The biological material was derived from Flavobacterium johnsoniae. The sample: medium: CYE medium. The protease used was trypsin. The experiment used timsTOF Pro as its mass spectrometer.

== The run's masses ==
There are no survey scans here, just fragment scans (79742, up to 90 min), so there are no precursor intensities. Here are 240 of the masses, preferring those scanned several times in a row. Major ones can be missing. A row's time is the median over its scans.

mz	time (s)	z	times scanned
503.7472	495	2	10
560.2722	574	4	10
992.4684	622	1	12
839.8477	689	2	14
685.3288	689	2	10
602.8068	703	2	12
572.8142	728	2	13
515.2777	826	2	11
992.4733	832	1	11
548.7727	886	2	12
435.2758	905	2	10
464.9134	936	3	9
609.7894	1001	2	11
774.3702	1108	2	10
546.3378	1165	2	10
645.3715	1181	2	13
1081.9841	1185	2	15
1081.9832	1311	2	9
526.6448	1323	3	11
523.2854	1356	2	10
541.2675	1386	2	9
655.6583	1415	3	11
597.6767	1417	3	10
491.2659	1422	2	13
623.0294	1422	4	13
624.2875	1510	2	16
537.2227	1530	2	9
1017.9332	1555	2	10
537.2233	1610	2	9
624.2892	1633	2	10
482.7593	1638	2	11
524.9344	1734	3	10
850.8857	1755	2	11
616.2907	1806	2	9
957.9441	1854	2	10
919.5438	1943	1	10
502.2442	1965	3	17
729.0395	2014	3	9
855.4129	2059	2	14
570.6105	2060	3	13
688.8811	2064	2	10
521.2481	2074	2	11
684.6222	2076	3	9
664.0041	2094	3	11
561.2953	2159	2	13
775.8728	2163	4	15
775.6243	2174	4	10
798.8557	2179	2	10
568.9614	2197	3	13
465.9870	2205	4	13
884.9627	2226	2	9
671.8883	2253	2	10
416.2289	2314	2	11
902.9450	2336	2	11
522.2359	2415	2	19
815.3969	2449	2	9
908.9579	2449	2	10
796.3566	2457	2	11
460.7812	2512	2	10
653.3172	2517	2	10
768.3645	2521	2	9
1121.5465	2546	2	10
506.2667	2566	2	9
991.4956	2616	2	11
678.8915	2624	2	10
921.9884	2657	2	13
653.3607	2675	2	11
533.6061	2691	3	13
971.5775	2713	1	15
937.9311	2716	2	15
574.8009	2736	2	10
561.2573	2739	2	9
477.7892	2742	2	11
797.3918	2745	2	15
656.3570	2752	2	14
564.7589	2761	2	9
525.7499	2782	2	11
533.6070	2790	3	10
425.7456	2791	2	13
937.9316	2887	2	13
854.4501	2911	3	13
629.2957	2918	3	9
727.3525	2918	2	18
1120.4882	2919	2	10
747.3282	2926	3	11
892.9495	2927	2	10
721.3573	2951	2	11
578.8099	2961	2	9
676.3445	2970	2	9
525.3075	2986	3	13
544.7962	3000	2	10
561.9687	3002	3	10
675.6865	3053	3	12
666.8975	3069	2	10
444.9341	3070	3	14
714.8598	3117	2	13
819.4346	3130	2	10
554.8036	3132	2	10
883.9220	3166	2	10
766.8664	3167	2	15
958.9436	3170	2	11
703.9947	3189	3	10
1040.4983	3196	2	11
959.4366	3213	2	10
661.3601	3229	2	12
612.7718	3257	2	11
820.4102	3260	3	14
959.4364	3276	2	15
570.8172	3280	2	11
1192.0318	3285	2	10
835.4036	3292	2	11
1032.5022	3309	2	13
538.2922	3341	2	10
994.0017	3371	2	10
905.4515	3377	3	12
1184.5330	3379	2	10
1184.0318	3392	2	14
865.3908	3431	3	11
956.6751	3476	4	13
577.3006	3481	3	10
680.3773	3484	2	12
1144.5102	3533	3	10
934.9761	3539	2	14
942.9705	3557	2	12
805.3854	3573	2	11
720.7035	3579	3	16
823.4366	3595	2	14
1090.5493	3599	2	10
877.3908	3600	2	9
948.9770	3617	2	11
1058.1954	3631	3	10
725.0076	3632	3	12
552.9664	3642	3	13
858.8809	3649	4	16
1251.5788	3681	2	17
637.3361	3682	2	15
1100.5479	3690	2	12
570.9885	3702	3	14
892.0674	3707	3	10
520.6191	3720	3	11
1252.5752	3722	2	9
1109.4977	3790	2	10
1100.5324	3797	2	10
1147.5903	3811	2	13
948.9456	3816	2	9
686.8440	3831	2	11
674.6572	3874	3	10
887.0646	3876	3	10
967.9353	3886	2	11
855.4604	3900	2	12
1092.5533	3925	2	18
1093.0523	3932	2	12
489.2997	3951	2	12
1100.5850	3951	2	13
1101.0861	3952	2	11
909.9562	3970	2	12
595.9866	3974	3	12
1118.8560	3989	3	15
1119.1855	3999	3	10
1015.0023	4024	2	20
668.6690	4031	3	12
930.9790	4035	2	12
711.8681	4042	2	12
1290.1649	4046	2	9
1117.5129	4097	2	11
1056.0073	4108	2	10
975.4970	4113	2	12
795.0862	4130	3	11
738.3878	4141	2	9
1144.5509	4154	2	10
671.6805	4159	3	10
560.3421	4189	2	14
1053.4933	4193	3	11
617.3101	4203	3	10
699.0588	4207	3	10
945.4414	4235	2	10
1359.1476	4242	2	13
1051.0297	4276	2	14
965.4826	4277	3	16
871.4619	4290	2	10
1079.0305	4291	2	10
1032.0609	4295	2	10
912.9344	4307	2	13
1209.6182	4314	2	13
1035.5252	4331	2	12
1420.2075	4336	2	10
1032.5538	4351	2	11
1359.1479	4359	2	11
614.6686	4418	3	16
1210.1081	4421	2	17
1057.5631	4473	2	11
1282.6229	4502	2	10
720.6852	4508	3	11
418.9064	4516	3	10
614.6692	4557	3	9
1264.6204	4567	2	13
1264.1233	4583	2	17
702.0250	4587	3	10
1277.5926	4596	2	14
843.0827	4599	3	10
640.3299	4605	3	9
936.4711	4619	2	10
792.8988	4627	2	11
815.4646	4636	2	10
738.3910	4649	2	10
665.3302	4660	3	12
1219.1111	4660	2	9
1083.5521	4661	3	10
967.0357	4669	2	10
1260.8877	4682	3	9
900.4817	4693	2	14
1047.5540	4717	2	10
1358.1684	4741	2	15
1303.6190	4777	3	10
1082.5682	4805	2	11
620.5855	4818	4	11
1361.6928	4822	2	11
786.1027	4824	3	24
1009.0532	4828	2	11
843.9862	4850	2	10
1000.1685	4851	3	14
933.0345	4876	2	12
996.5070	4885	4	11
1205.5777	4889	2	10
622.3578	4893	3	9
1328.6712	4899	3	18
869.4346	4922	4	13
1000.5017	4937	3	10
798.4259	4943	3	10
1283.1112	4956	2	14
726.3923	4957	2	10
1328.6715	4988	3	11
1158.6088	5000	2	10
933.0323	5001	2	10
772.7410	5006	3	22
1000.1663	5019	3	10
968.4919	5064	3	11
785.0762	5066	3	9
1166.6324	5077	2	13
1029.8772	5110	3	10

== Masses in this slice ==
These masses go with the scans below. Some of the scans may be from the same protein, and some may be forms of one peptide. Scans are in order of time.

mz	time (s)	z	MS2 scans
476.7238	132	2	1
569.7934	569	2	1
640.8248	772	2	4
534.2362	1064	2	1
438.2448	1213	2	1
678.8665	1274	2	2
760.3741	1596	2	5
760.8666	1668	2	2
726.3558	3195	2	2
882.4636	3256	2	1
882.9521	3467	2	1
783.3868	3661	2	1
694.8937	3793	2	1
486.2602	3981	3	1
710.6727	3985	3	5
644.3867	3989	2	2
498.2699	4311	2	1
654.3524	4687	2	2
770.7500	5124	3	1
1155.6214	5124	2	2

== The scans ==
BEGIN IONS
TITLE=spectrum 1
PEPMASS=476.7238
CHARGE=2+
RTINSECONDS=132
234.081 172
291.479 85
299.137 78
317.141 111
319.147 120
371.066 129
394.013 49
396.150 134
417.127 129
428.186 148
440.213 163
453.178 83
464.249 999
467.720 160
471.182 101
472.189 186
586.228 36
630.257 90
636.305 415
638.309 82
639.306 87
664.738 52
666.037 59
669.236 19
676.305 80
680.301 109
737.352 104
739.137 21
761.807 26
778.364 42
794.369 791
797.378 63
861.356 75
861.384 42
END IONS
Ion assignments: b(4)-H2O 299.137, b(4) 317.141, y(4) 464.249, parent-H2O++ 467.720, b(6)-H2O 471.182, y(6) 636.305, y(7) 737.352, y(8) 794.369
Rank 1: GTGTGDPGYK, 90%

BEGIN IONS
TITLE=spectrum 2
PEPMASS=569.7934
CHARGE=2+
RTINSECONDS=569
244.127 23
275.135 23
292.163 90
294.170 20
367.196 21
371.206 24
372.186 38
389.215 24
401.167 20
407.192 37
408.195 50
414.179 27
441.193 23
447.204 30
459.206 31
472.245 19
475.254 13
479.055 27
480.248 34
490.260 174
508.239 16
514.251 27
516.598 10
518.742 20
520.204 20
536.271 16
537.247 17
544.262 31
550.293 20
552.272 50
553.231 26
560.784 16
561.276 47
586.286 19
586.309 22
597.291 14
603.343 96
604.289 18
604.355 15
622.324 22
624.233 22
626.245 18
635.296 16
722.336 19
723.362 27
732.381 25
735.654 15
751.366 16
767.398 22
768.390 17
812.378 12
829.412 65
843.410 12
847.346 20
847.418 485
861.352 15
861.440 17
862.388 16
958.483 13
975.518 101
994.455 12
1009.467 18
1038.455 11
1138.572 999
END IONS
Ion assignments: y(2)-NH3 244.127, b(2)-NH3 275.135, b(2) 292.163, y(3)-NH3 372.186, y(3) 389.215, b(3) 407.192, internal-DELT 459.206, y(4)-H2O 472.245, y(4) 490.260, parent-H2O++ 560.784, parent-NH3++ 561.276, y(5)-NH3 586.309, y(5) 603.343, y(6) 732.381, y(7)-H2O 829.412, y(7) 847.418, y(8)-NH3 958.483, y(8) 975.518, parent 1138.572
Rank 1: YKDELTQNK, 99%

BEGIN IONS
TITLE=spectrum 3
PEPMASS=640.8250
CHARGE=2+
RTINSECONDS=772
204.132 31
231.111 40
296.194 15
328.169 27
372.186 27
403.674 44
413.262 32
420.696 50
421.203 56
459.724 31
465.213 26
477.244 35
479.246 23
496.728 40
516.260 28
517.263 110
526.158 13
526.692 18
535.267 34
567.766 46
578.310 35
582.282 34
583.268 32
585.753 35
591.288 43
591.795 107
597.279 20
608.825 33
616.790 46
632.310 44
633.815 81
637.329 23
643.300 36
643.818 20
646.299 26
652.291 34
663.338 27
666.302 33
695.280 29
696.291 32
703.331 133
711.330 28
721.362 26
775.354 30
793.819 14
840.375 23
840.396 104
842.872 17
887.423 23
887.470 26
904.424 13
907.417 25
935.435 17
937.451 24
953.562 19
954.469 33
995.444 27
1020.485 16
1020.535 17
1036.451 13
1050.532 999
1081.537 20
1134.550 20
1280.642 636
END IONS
Ion assignments: b(3) 328.169, y(3)-NH3 372.186, y(8)++ 420.696, y(9)++ 477.244, internal-MPLH 479.246, y(5) 517.263, b(11)++ 567.766, b(5) 578.310, y(11)-H2O++ 582.282, y(11)++ 591.288, parent-NH3++ 632.310, y(7) 703.331, y(8) 840.396, b(10) 1020.485, y(10) 1050.532, b(11) 1134.550, parent 1280.642
Rank 1: VMPLHGEGAQNK, 99%

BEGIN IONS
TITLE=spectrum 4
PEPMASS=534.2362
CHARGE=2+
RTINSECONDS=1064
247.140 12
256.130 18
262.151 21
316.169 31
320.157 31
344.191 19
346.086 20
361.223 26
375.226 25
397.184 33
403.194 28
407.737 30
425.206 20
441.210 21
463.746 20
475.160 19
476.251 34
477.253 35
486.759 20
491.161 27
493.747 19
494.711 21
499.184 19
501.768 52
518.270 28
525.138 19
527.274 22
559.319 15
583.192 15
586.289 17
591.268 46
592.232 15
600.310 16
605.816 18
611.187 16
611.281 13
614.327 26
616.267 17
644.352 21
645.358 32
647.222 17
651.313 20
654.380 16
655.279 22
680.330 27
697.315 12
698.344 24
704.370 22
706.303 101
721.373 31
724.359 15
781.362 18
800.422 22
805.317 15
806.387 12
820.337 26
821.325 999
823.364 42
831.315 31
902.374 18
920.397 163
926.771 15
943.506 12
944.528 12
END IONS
Ion assignments: b(2) 247.140, y(3)-NH3 344.191, y(3) 361.223, y(4) 476.251, y(5) 591.268, b(5) 592.232, y(6) 706.303, y(7) 821.325, y(8)-H2O 902.374, y(8) 920.397
Rank 1: FVDDDDSVR, 99%

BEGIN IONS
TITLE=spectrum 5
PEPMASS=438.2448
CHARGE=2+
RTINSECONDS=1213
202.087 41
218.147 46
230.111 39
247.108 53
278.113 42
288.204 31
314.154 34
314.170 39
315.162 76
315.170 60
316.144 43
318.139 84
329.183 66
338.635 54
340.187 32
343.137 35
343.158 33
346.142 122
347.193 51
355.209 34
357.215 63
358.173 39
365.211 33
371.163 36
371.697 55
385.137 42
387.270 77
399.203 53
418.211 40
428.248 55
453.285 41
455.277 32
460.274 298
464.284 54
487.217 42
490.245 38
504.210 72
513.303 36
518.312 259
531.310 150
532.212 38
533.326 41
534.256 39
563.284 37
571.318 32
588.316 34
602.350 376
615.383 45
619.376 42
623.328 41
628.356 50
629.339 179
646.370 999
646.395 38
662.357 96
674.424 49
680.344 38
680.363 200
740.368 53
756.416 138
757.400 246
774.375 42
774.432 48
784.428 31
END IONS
Ion assignments: b(2) 230.111, y(2) 288.204, y(5)-NH3++ 315.170, b(3) 358.173, y(3) 387.270, y(4) 518.312, y(5)-NH3 629.339, y(5) 646.370, y(6)-NH3 757.400, y(6) 774.432
Rank 1: TQQMVLR, 99%

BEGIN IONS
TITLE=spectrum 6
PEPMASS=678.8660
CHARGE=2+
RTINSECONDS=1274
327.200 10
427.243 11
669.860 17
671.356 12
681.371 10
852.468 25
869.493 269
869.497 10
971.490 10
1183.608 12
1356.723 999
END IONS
Ion assignments: parent-H2O++ 669.860, y(7)-NH3 852.468, y(7) 869.493, parent 1356.723
Rank 1: TALSDPAIRQER, 60%

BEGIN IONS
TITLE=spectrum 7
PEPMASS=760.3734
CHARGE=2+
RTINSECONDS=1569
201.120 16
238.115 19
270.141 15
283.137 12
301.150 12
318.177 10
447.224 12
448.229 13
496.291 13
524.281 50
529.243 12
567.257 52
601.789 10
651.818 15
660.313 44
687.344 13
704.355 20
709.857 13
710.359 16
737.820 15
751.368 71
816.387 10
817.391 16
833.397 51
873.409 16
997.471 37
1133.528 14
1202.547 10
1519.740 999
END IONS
Ion assignments: b(2) 201.120, b(3)-H2O 270.141, y(3)-NH3 301.150, y(3) 318.177, y(4) 447.224, b(5) 524.281, internal-VHYE 529.243, y(10)++ 567.257, b(11)++ 601.789, y(12)++ 660.313, b(6) 687.344, y(7) 704.355, parent-H2O++ 751.368, b(7) 816.387, y(8) 833.397, b(8) 873.409, y(10) 1133.528, parent 1519.740
Rank 1: TVSVHYEGSLENGK, 99%

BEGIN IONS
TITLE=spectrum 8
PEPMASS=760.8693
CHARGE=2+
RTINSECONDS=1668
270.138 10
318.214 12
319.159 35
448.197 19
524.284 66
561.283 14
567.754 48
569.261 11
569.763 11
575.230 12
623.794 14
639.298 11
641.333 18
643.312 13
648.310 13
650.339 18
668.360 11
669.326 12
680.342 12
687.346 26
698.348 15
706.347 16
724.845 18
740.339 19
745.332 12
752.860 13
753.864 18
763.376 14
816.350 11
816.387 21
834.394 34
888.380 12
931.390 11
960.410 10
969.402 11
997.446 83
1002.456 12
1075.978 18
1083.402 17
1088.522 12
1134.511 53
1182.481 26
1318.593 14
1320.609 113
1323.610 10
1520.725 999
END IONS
Against scan 7, the neutral mass is about 0.99 Da heavier. The peaks in common include scan 7's b(5), b(6) and b(7). Shifted by that mass, divided by the ion's charge: scan 7's y(8) to 834.394, y(10) to 1134.511, y(10)++ to 567.754.
Ion assignments: y(3) 319.159, y(4) 448.197, b(5) 524.284, y(5) 561.283, y(10)++ 567.754, y(6) 648.310, b(6)-H2O 669.326, b(6) 687.346, b(7) 816.387, y(8) 834.394, y(9) 997.446, y(10) 1134.511, y(12) 1320.609, parent 1520.725
Rank 1: TVSVHYEGSLEN(+0.98)GK, 95%

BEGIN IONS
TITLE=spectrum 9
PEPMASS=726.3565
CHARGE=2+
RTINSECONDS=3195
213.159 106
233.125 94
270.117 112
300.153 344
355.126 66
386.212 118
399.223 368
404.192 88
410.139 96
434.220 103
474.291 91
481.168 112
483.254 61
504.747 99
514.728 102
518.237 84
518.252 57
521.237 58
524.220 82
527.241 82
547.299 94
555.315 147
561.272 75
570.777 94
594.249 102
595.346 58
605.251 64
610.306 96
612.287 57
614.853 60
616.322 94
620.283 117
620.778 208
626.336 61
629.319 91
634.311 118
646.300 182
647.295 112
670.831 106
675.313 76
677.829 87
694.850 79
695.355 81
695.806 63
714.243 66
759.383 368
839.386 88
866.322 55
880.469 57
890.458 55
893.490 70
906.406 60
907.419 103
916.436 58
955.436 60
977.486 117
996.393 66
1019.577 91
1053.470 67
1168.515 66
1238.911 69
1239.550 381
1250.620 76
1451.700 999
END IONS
Ion assignments: b(2) 213.159, internal-IAD 300.153, b(4) 399.223, y(3) 404.192, internal-DFM(+15.99) 410.139, y(5) 518.237, y(9)++ 527.241, y(11)++ 620.283, y(6) 646.300, b(6)-H2O 675.313, y(7) 759.383, y(8) 906.406, y(9) 1053.470, y(10) 1168.515, y(11) 1239.550, parent 1451.700
Rank 1: VIADFM(+15.99)IQGGC(+57.02)PK, 99%

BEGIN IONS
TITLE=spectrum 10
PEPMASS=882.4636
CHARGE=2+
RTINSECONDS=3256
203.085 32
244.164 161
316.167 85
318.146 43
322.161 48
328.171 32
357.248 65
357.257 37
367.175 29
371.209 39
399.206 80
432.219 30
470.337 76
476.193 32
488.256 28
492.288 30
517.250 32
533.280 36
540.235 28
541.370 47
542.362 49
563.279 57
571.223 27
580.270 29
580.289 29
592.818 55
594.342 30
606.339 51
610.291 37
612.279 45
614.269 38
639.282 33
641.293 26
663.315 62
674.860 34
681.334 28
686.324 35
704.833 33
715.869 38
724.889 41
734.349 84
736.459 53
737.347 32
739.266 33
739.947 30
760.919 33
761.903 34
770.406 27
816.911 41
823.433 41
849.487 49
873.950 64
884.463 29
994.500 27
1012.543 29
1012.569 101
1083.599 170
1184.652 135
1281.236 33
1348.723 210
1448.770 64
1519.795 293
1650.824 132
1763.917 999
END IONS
Ion assignments: internal-MA 203.085, y(2) 244.164, b(3) 316.167, y(3) 357.248, b(4)-H2O 399.206, y(4) 470.337, y(5) 541.370, b(5) 580.289, y(11)++ 592.818, b(11)++ 612.279, b(12)-NH3++ 639.282, b(6)-H2O 663.315, b(6) 681.334, y(13)-H2O++ 715.869, y(13)++ 724.889, b(7)-H2O 734.349, y(15)-H2O++ 816.911, y(8) 849.487, parent-NH3++ 873.950, y(9) 1012.569, y(10) 1083.599, y(11) 1184.652, y(13) 1448.770, y(14) 1519.795, y(15) 1650.824, parent 1763.917
Rank 1: IMATYTAYNGHAILPK, 99%

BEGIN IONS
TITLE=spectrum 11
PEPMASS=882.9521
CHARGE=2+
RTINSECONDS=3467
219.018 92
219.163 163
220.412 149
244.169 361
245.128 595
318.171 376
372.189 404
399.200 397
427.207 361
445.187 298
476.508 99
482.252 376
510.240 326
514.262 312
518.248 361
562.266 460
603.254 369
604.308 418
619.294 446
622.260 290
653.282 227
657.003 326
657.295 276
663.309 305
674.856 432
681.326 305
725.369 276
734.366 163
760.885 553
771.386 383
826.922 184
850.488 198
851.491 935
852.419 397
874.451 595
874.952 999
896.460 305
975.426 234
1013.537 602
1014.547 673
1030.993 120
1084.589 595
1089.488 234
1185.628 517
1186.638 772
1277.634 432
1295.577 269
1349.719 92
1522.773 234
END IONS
Compared with scan 10, the neutral mass is about 0.98 Da heavier. Shared peaks include scan 10's b(6) and y(2). Moved by the same mass, divided by the ion's charge: scan 10's y(9) to 1013.537, y(10) to 1084.589, y(11) to 1185.628, y(13)++ to 725.369.
Ion assignments: y(2) 244.169, b(2) 245.128, b(4)-H2O 399.200, b(5)-H2O 562.266, b(6)-H2O 663.309, y(12)++ 674.856, b(6) 681.326, y(13)++ 725.369, b(7)-H2O 734.366, y(14)++ 760.885, y(8) 850.488, parent-NH3++ 874.451, parent-NH3++ 13C 874.952, y(9) 1013.537, y(9) 13C 1014.547, y(10) 1084.589, y(11) 1185.628, b(12) 1295.577
Rank 1: IMATYTAYN(+0.98)GHAILPK, 90%

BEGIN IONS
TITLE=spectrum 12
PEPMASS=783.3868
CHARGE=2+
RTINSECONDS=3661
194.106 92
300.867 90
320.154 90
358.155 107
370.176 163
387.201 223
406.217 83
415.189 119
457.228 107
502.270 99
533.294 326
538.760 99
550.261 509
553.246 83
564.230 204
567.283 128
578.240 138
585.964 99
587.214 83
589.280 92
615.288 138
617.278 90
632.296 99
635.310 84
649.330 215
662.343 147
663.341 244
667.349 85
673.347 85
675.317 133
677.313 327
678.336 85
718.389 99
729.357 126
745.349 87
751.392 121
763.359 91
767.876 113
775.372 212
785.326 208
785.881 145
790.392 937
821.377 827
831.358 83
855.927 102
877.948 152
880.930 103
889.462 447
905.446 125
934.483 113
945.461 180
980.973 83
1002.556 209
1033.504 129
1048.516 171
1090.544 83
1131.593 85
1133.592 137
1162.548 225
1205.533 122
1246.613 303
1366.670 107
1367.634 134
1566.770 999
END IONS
Ion assignments: b(3) 320.154, internal-VDEL 457.228, y(5) 533.294, b(5) 564.230, y(11)-NH3++ 615.288, y(6) 662.343, y(12)++ 673.347, b(6) 677.313, y(7) 790.392, y(8) 889.462, y(9) 1002.556, b(9) 1033.504, y(10) 1131.593, b(11) 1205.533, y(11) 1246.613
Rank 1: GYVDELVQEDGTIK, 99%

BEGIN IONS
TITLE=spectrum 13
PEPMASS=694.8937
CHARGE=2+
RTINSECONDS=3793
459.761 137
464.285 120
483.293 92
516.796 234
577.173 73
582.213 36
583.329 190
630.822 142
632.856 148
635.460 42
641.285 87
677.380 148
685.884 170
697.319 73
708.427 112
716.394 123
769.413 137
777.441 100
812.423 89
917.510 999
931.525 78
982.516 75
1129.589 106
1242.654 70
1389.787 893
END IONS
Ion assignments: no ion series assigned
Rank 1: no reliable match

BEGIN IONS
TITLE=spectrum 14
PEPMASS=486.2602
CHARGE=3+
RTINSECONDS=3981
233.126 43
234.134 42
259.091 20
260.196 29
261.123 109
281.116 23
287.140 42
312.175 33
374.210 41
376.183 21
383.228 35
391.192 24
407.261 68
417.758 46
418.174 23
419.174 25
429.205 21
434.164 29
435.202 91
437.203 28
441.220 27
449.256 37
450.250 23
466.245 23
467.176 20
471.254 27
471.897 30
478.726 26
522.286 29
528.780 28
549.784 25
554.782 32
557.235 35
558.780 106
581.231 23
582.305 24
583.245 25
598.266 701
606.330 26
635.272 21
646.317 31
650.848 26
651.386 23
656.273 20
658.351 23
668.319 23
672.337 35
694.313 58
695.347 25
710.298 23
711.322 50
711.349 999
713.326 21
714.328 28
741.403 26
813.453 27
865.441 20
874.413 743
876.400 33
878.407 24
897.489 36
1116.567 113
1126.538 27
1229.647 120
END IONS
Ion assignments: y(2) 260.196, y(3) 407.261, y(4) 522.286, y(9)-H2O++ 549.784, y(9)++ 558.780, y(10)-H2O++ 606.330, y(11)++ 672.337, y(6) 813.453, y(7)-NH3 897.489, y(9) 1116.567, y(10) 1229.647
Rank 1: INLSDTYKDFIK, 90%

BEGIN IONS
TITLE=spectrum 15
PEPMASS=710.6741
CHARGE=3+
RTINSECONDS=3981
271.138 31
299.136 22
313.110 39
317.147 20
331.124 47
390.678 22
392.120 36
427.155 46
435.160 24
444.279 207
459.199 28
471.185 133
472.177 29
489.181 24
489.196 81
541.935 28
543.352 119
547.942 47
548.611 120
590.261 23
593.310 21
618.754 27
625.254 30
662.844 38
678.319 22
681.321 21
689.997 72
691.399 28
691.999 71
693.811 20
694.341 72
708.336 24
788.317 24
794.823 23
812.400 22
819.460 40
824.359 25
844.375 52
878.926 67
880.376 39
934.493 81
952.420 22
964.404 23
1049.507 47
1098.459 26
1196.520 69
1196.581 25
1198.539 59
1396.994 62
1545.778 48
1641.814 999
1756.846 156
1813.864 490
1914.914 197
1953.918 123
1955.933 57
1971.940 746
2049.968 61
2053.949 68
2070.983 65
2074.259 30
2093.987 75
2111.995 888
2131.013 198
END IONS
Against scan 1, this peptide measures about 1177.57 Da heavier. Recurring here: that scan's b(4). Shifted by that mass: that scan's y(4) to 1641.814 (y(14) here), y(6) to 1813.864 (y(16) here), y(7) to 1914.914 (y(17) here), y(8) to 1971.940 (y(18) here).
Ion assignments: b(4)-H2O 299.136, b(4) 317.147, internal-GTGD 331.124, y(4) 444.279, b(10)-NH3++ 459.199, b(6)-H2O 471.185, b(6) 489.196, y(5) 543.352, b(12)-NH3++ 590.261, internal-PGYKF 593.310, b(8)-H2O 625.254, y(11)++ 662.844, internal-PGYKFD 708.336, b(9)-H2O 788.317, y(14)-H2O++ 812.400, y(7) 819.460, y(15)++ 878.926, y(8) 934.493, y(9) 1049.507, b(12) 1196.520, y(10) 1196.581, y(14) 1641.814, y(15) 1756.846, y(16) 1813.864, y(17) 1914.914, y(18)-H2O 1953.918, y(18) 1971.940
Rank 1: GTGTGDPGYKFDDEFVPSLK, 99%

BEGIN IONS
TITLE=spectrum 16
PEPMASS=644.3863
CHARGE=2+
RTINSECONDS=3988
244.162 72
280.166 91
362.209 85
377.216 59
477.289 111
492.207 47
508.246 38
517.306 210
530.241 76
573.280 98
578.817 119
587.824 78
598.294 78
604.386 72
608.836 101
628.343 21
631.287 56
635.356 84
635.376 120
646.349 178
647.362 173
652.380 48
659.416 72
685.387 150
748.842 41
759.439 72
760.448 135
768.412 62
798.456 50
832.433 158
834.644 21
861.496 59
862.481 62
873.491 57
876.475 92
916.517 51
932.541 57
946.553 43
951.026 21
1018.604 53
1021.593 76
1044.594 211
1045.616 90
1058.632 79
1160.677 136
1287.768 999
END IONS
Ion assignments: y(2) 244.162, b(3) 377.216, parent-H2O++ 635.376, y(6) 685.387, y(7) 798.456, b(7) 832.433, b(9) 1044.594, y(9) 1058.632
Rank 1: KTFILNDLVPK, 99%

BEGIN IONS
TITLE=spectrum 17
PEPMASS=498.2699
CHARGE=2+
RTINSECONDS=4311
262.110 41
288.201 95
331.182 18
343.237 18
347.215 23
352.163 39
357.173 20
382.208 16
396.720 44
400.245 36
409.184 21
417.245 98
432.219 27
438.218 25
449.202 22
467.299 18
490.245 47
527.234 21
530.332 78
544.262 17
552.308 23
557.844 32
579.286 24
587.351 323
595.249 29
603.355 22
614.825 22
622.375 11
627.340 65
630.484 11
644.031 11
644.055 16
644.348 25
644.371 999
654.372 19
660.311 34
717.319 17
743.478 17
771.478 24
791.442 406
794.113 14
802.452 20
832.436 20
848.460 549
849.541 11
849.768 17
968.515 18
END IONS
Ion assignments: no ion series assigned
Rank 1: no confident match

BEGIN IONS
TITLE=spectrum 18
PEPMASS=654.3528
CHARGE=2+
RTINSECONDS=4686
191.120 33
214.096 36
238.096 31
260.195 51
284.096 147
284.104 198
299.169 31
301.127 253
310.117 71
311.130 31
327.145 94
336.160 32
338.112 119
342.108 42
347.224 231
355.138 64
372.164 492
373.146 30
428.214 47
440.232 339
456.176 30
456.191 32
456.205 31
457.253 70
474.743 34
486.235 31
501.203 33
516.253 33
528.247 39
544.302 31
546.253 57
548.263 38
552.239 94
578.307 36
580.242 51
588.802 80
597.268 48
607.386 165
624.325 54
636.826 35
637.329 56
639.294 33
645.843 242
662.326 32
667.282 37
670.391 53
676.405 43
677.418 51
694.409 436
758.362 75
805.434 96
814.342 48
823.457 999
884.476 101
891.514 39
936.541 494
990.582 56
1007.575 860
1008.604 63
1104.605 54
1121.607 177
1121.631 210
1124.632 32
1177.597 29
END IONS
Ion assignments: y(2) 260.195, b(2)-NH3 284.104, internal-NAI 299.169, b(2) 301.127, y(3) 347.224, b(3)-NH3 355.138, b(3) 372.164, internal-NAIE 428.214, b(5)-NH3 597.268, y(5) 607.386, parent-NH3++ 645.843, y(6)-H2O 676.405, y(6) 694.409, y(7)-H2O 805.434, y(7) 823.457, y(8) 936.541, y(9) 1007.575, y(10)-NH3 1104.605, y(10) 1121.631
Rank 1: WNAIESFISLK, 99%

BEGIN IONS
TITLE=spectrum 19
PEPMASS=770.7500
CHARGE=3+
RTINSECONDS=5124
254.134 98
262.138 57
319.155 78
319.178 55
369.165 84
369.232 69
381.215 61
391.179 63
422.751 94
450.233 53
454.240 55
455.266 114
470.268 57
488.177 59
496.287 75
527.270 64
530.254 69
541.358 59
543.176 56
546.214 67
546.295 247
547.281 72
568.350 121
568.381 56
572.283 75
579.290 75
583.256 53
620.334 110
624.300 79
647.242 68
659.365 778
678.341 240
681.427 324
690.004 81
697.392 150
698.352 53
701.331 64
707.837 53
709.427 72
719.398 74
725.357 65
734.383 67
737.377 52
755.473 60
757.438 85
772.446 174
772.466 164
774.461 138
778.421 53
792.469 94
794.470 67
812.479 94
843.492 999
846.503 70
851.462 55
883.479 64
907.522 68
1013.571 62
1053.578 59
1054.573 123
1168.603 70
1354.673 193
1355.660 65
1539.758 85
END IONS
Ion assignments: y(2) 262.138, y(3) 319.155, internal-EGWD 488.177, y(5) 546.295, b(6) 568.350, y(12)-H2O++ 620.334, y(6) 659.365, b(7) 681.427, y(7) 772.466, b(8)-H2O 792.469, y(8) 843.492, b(10) 1053.578, b(11) 1168.603, b(13) 1354.673
Rank 1: LGIGQVIEGWDEGIALLQVGDK, 99%

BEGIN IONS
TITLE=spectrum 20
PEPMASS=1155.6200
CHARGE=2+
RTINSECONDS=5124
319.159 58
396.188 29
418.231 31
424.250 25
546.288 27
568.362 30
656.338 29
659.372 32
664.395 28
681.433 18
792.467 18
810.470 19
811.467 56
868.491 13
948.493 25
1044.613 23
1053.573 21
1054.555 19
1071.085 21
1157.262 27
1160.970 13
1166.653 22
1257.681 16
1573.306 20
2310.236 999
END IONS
The same neutral mass as scan 19, in a different charge state and at about the same time. Recurring here: scan 19's b(7), b(10), y(3), y(5) and y(6).
Ion assignments: y(3) 319.159, y(4) 418.231, y(5) 546.288, y(6) 659.372, b(7)-NH3 664.395, b(7) 681.433, b(8)-H2O 792.467, b(8) 810.470, b(10) 1053.573, y(12) 1257.681, parent 2310.236
Rank 1: LGIGQVIEGWDEGIALLQVGDK, 90%

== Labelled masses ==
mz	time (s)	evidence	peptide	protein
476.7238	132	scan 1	GTGTGDPGYK	Peptidyl-prolyl cis-trans isomerase (A5FHU6)
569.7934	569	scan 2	YKDELTQNK	SSD domain-containing protein (A0A1M5TET7)
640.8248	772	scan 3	VMPLHGEGAQNK	Glycosidase (A5FNK7)
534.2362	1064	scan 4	FVDDDDSVR	Glycosidase (A5FNK7)
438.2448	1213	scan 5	TQQMVLR	Glycosidase (A5FNK7)
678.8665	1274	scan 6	TALSDPAIRQER (uncertain)	Glycosidase (A5FNK7), if the peptide is right
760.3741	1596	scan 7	TVSVHYEGSLENGK	Peptidyl-prolyl cis-trans isomerase (A5FHU6)
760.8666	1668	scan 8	TVSVHYEGSLEN(+0.98)GK	Peptidyl-prolyl cis-trans isomerase (A5FHU6)
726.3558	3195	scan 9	VIADFM(+15.99)IQGGC(+57.02)PK	Peptidyl-prolyl cis-trans isomerase (A5FHU6)
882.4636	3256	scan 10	IMATYTAYNGHAILPK	Glycosidase (A5FNK7)
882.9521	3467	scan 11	IMATYTAYN(+0.98)GHAILPK	Glycosidase (A5FNK7)
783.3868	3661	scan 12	GYVDELVQEDGTIK	Unsaturated rhamnogalacturonyl hydrolase (A0A1M5QFC4)
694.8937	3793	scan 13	unassigned	-
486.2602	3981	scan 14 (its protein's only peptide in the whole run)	INLSDTYKDFIK	Two component transcriptional regulator, LytTR family (A0A1M5GP47) (rests on one peptide)
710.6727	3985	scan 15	GTGTGDPGYKFDDEFVPSLK	Peptidyl-prolyl cis-trans isomerase (A5FHU6)
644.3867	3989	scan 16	KTFILNDLVPK	SSD domain-containing protein (A0A1M5TET7)
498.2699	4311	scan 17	unassigned	-
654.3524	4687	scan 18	WNAIESFISLK	Peptidyl-prolyl cis-trans isomerase (A5FHU6)
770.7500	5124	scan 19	LGIGQVIEGWDEGIALLQVGDK	Peptidyl-prolyl cis-trans isomerase (A5FHU6)
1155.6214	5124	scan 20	LGIGQVIEGWDEGIALLQVGDK	Peptidyl-prolyl cis-trans isomerase (A5FHU6)

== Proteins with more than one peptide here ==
- Scans 1, 7, 8, 9, 15, 18, 19 and 20: 6 peptides of Peptidyl-prolyl cis-trans isomerase (Fjoh_2191, A5FHU6). These scans cover residues 60-92, 164-174, 224-237 and 253-274 of its 310 residues.
- Scans 2 and 16: 2 peptides of SSD domain-containing protein (SAMN05444388_111102, A0A1M5TET7). These scans cover residues 188-198 and 696-704 of its 788 residues.
- Scans 3, 4, 5, 10 and 11: 4 peptides of Glycosidase (Fjoh_0171, A5FNK7). These scans cover residues 31-37, 282-306 and 318-329 of its 488 residues. Scan 6 may belong here too.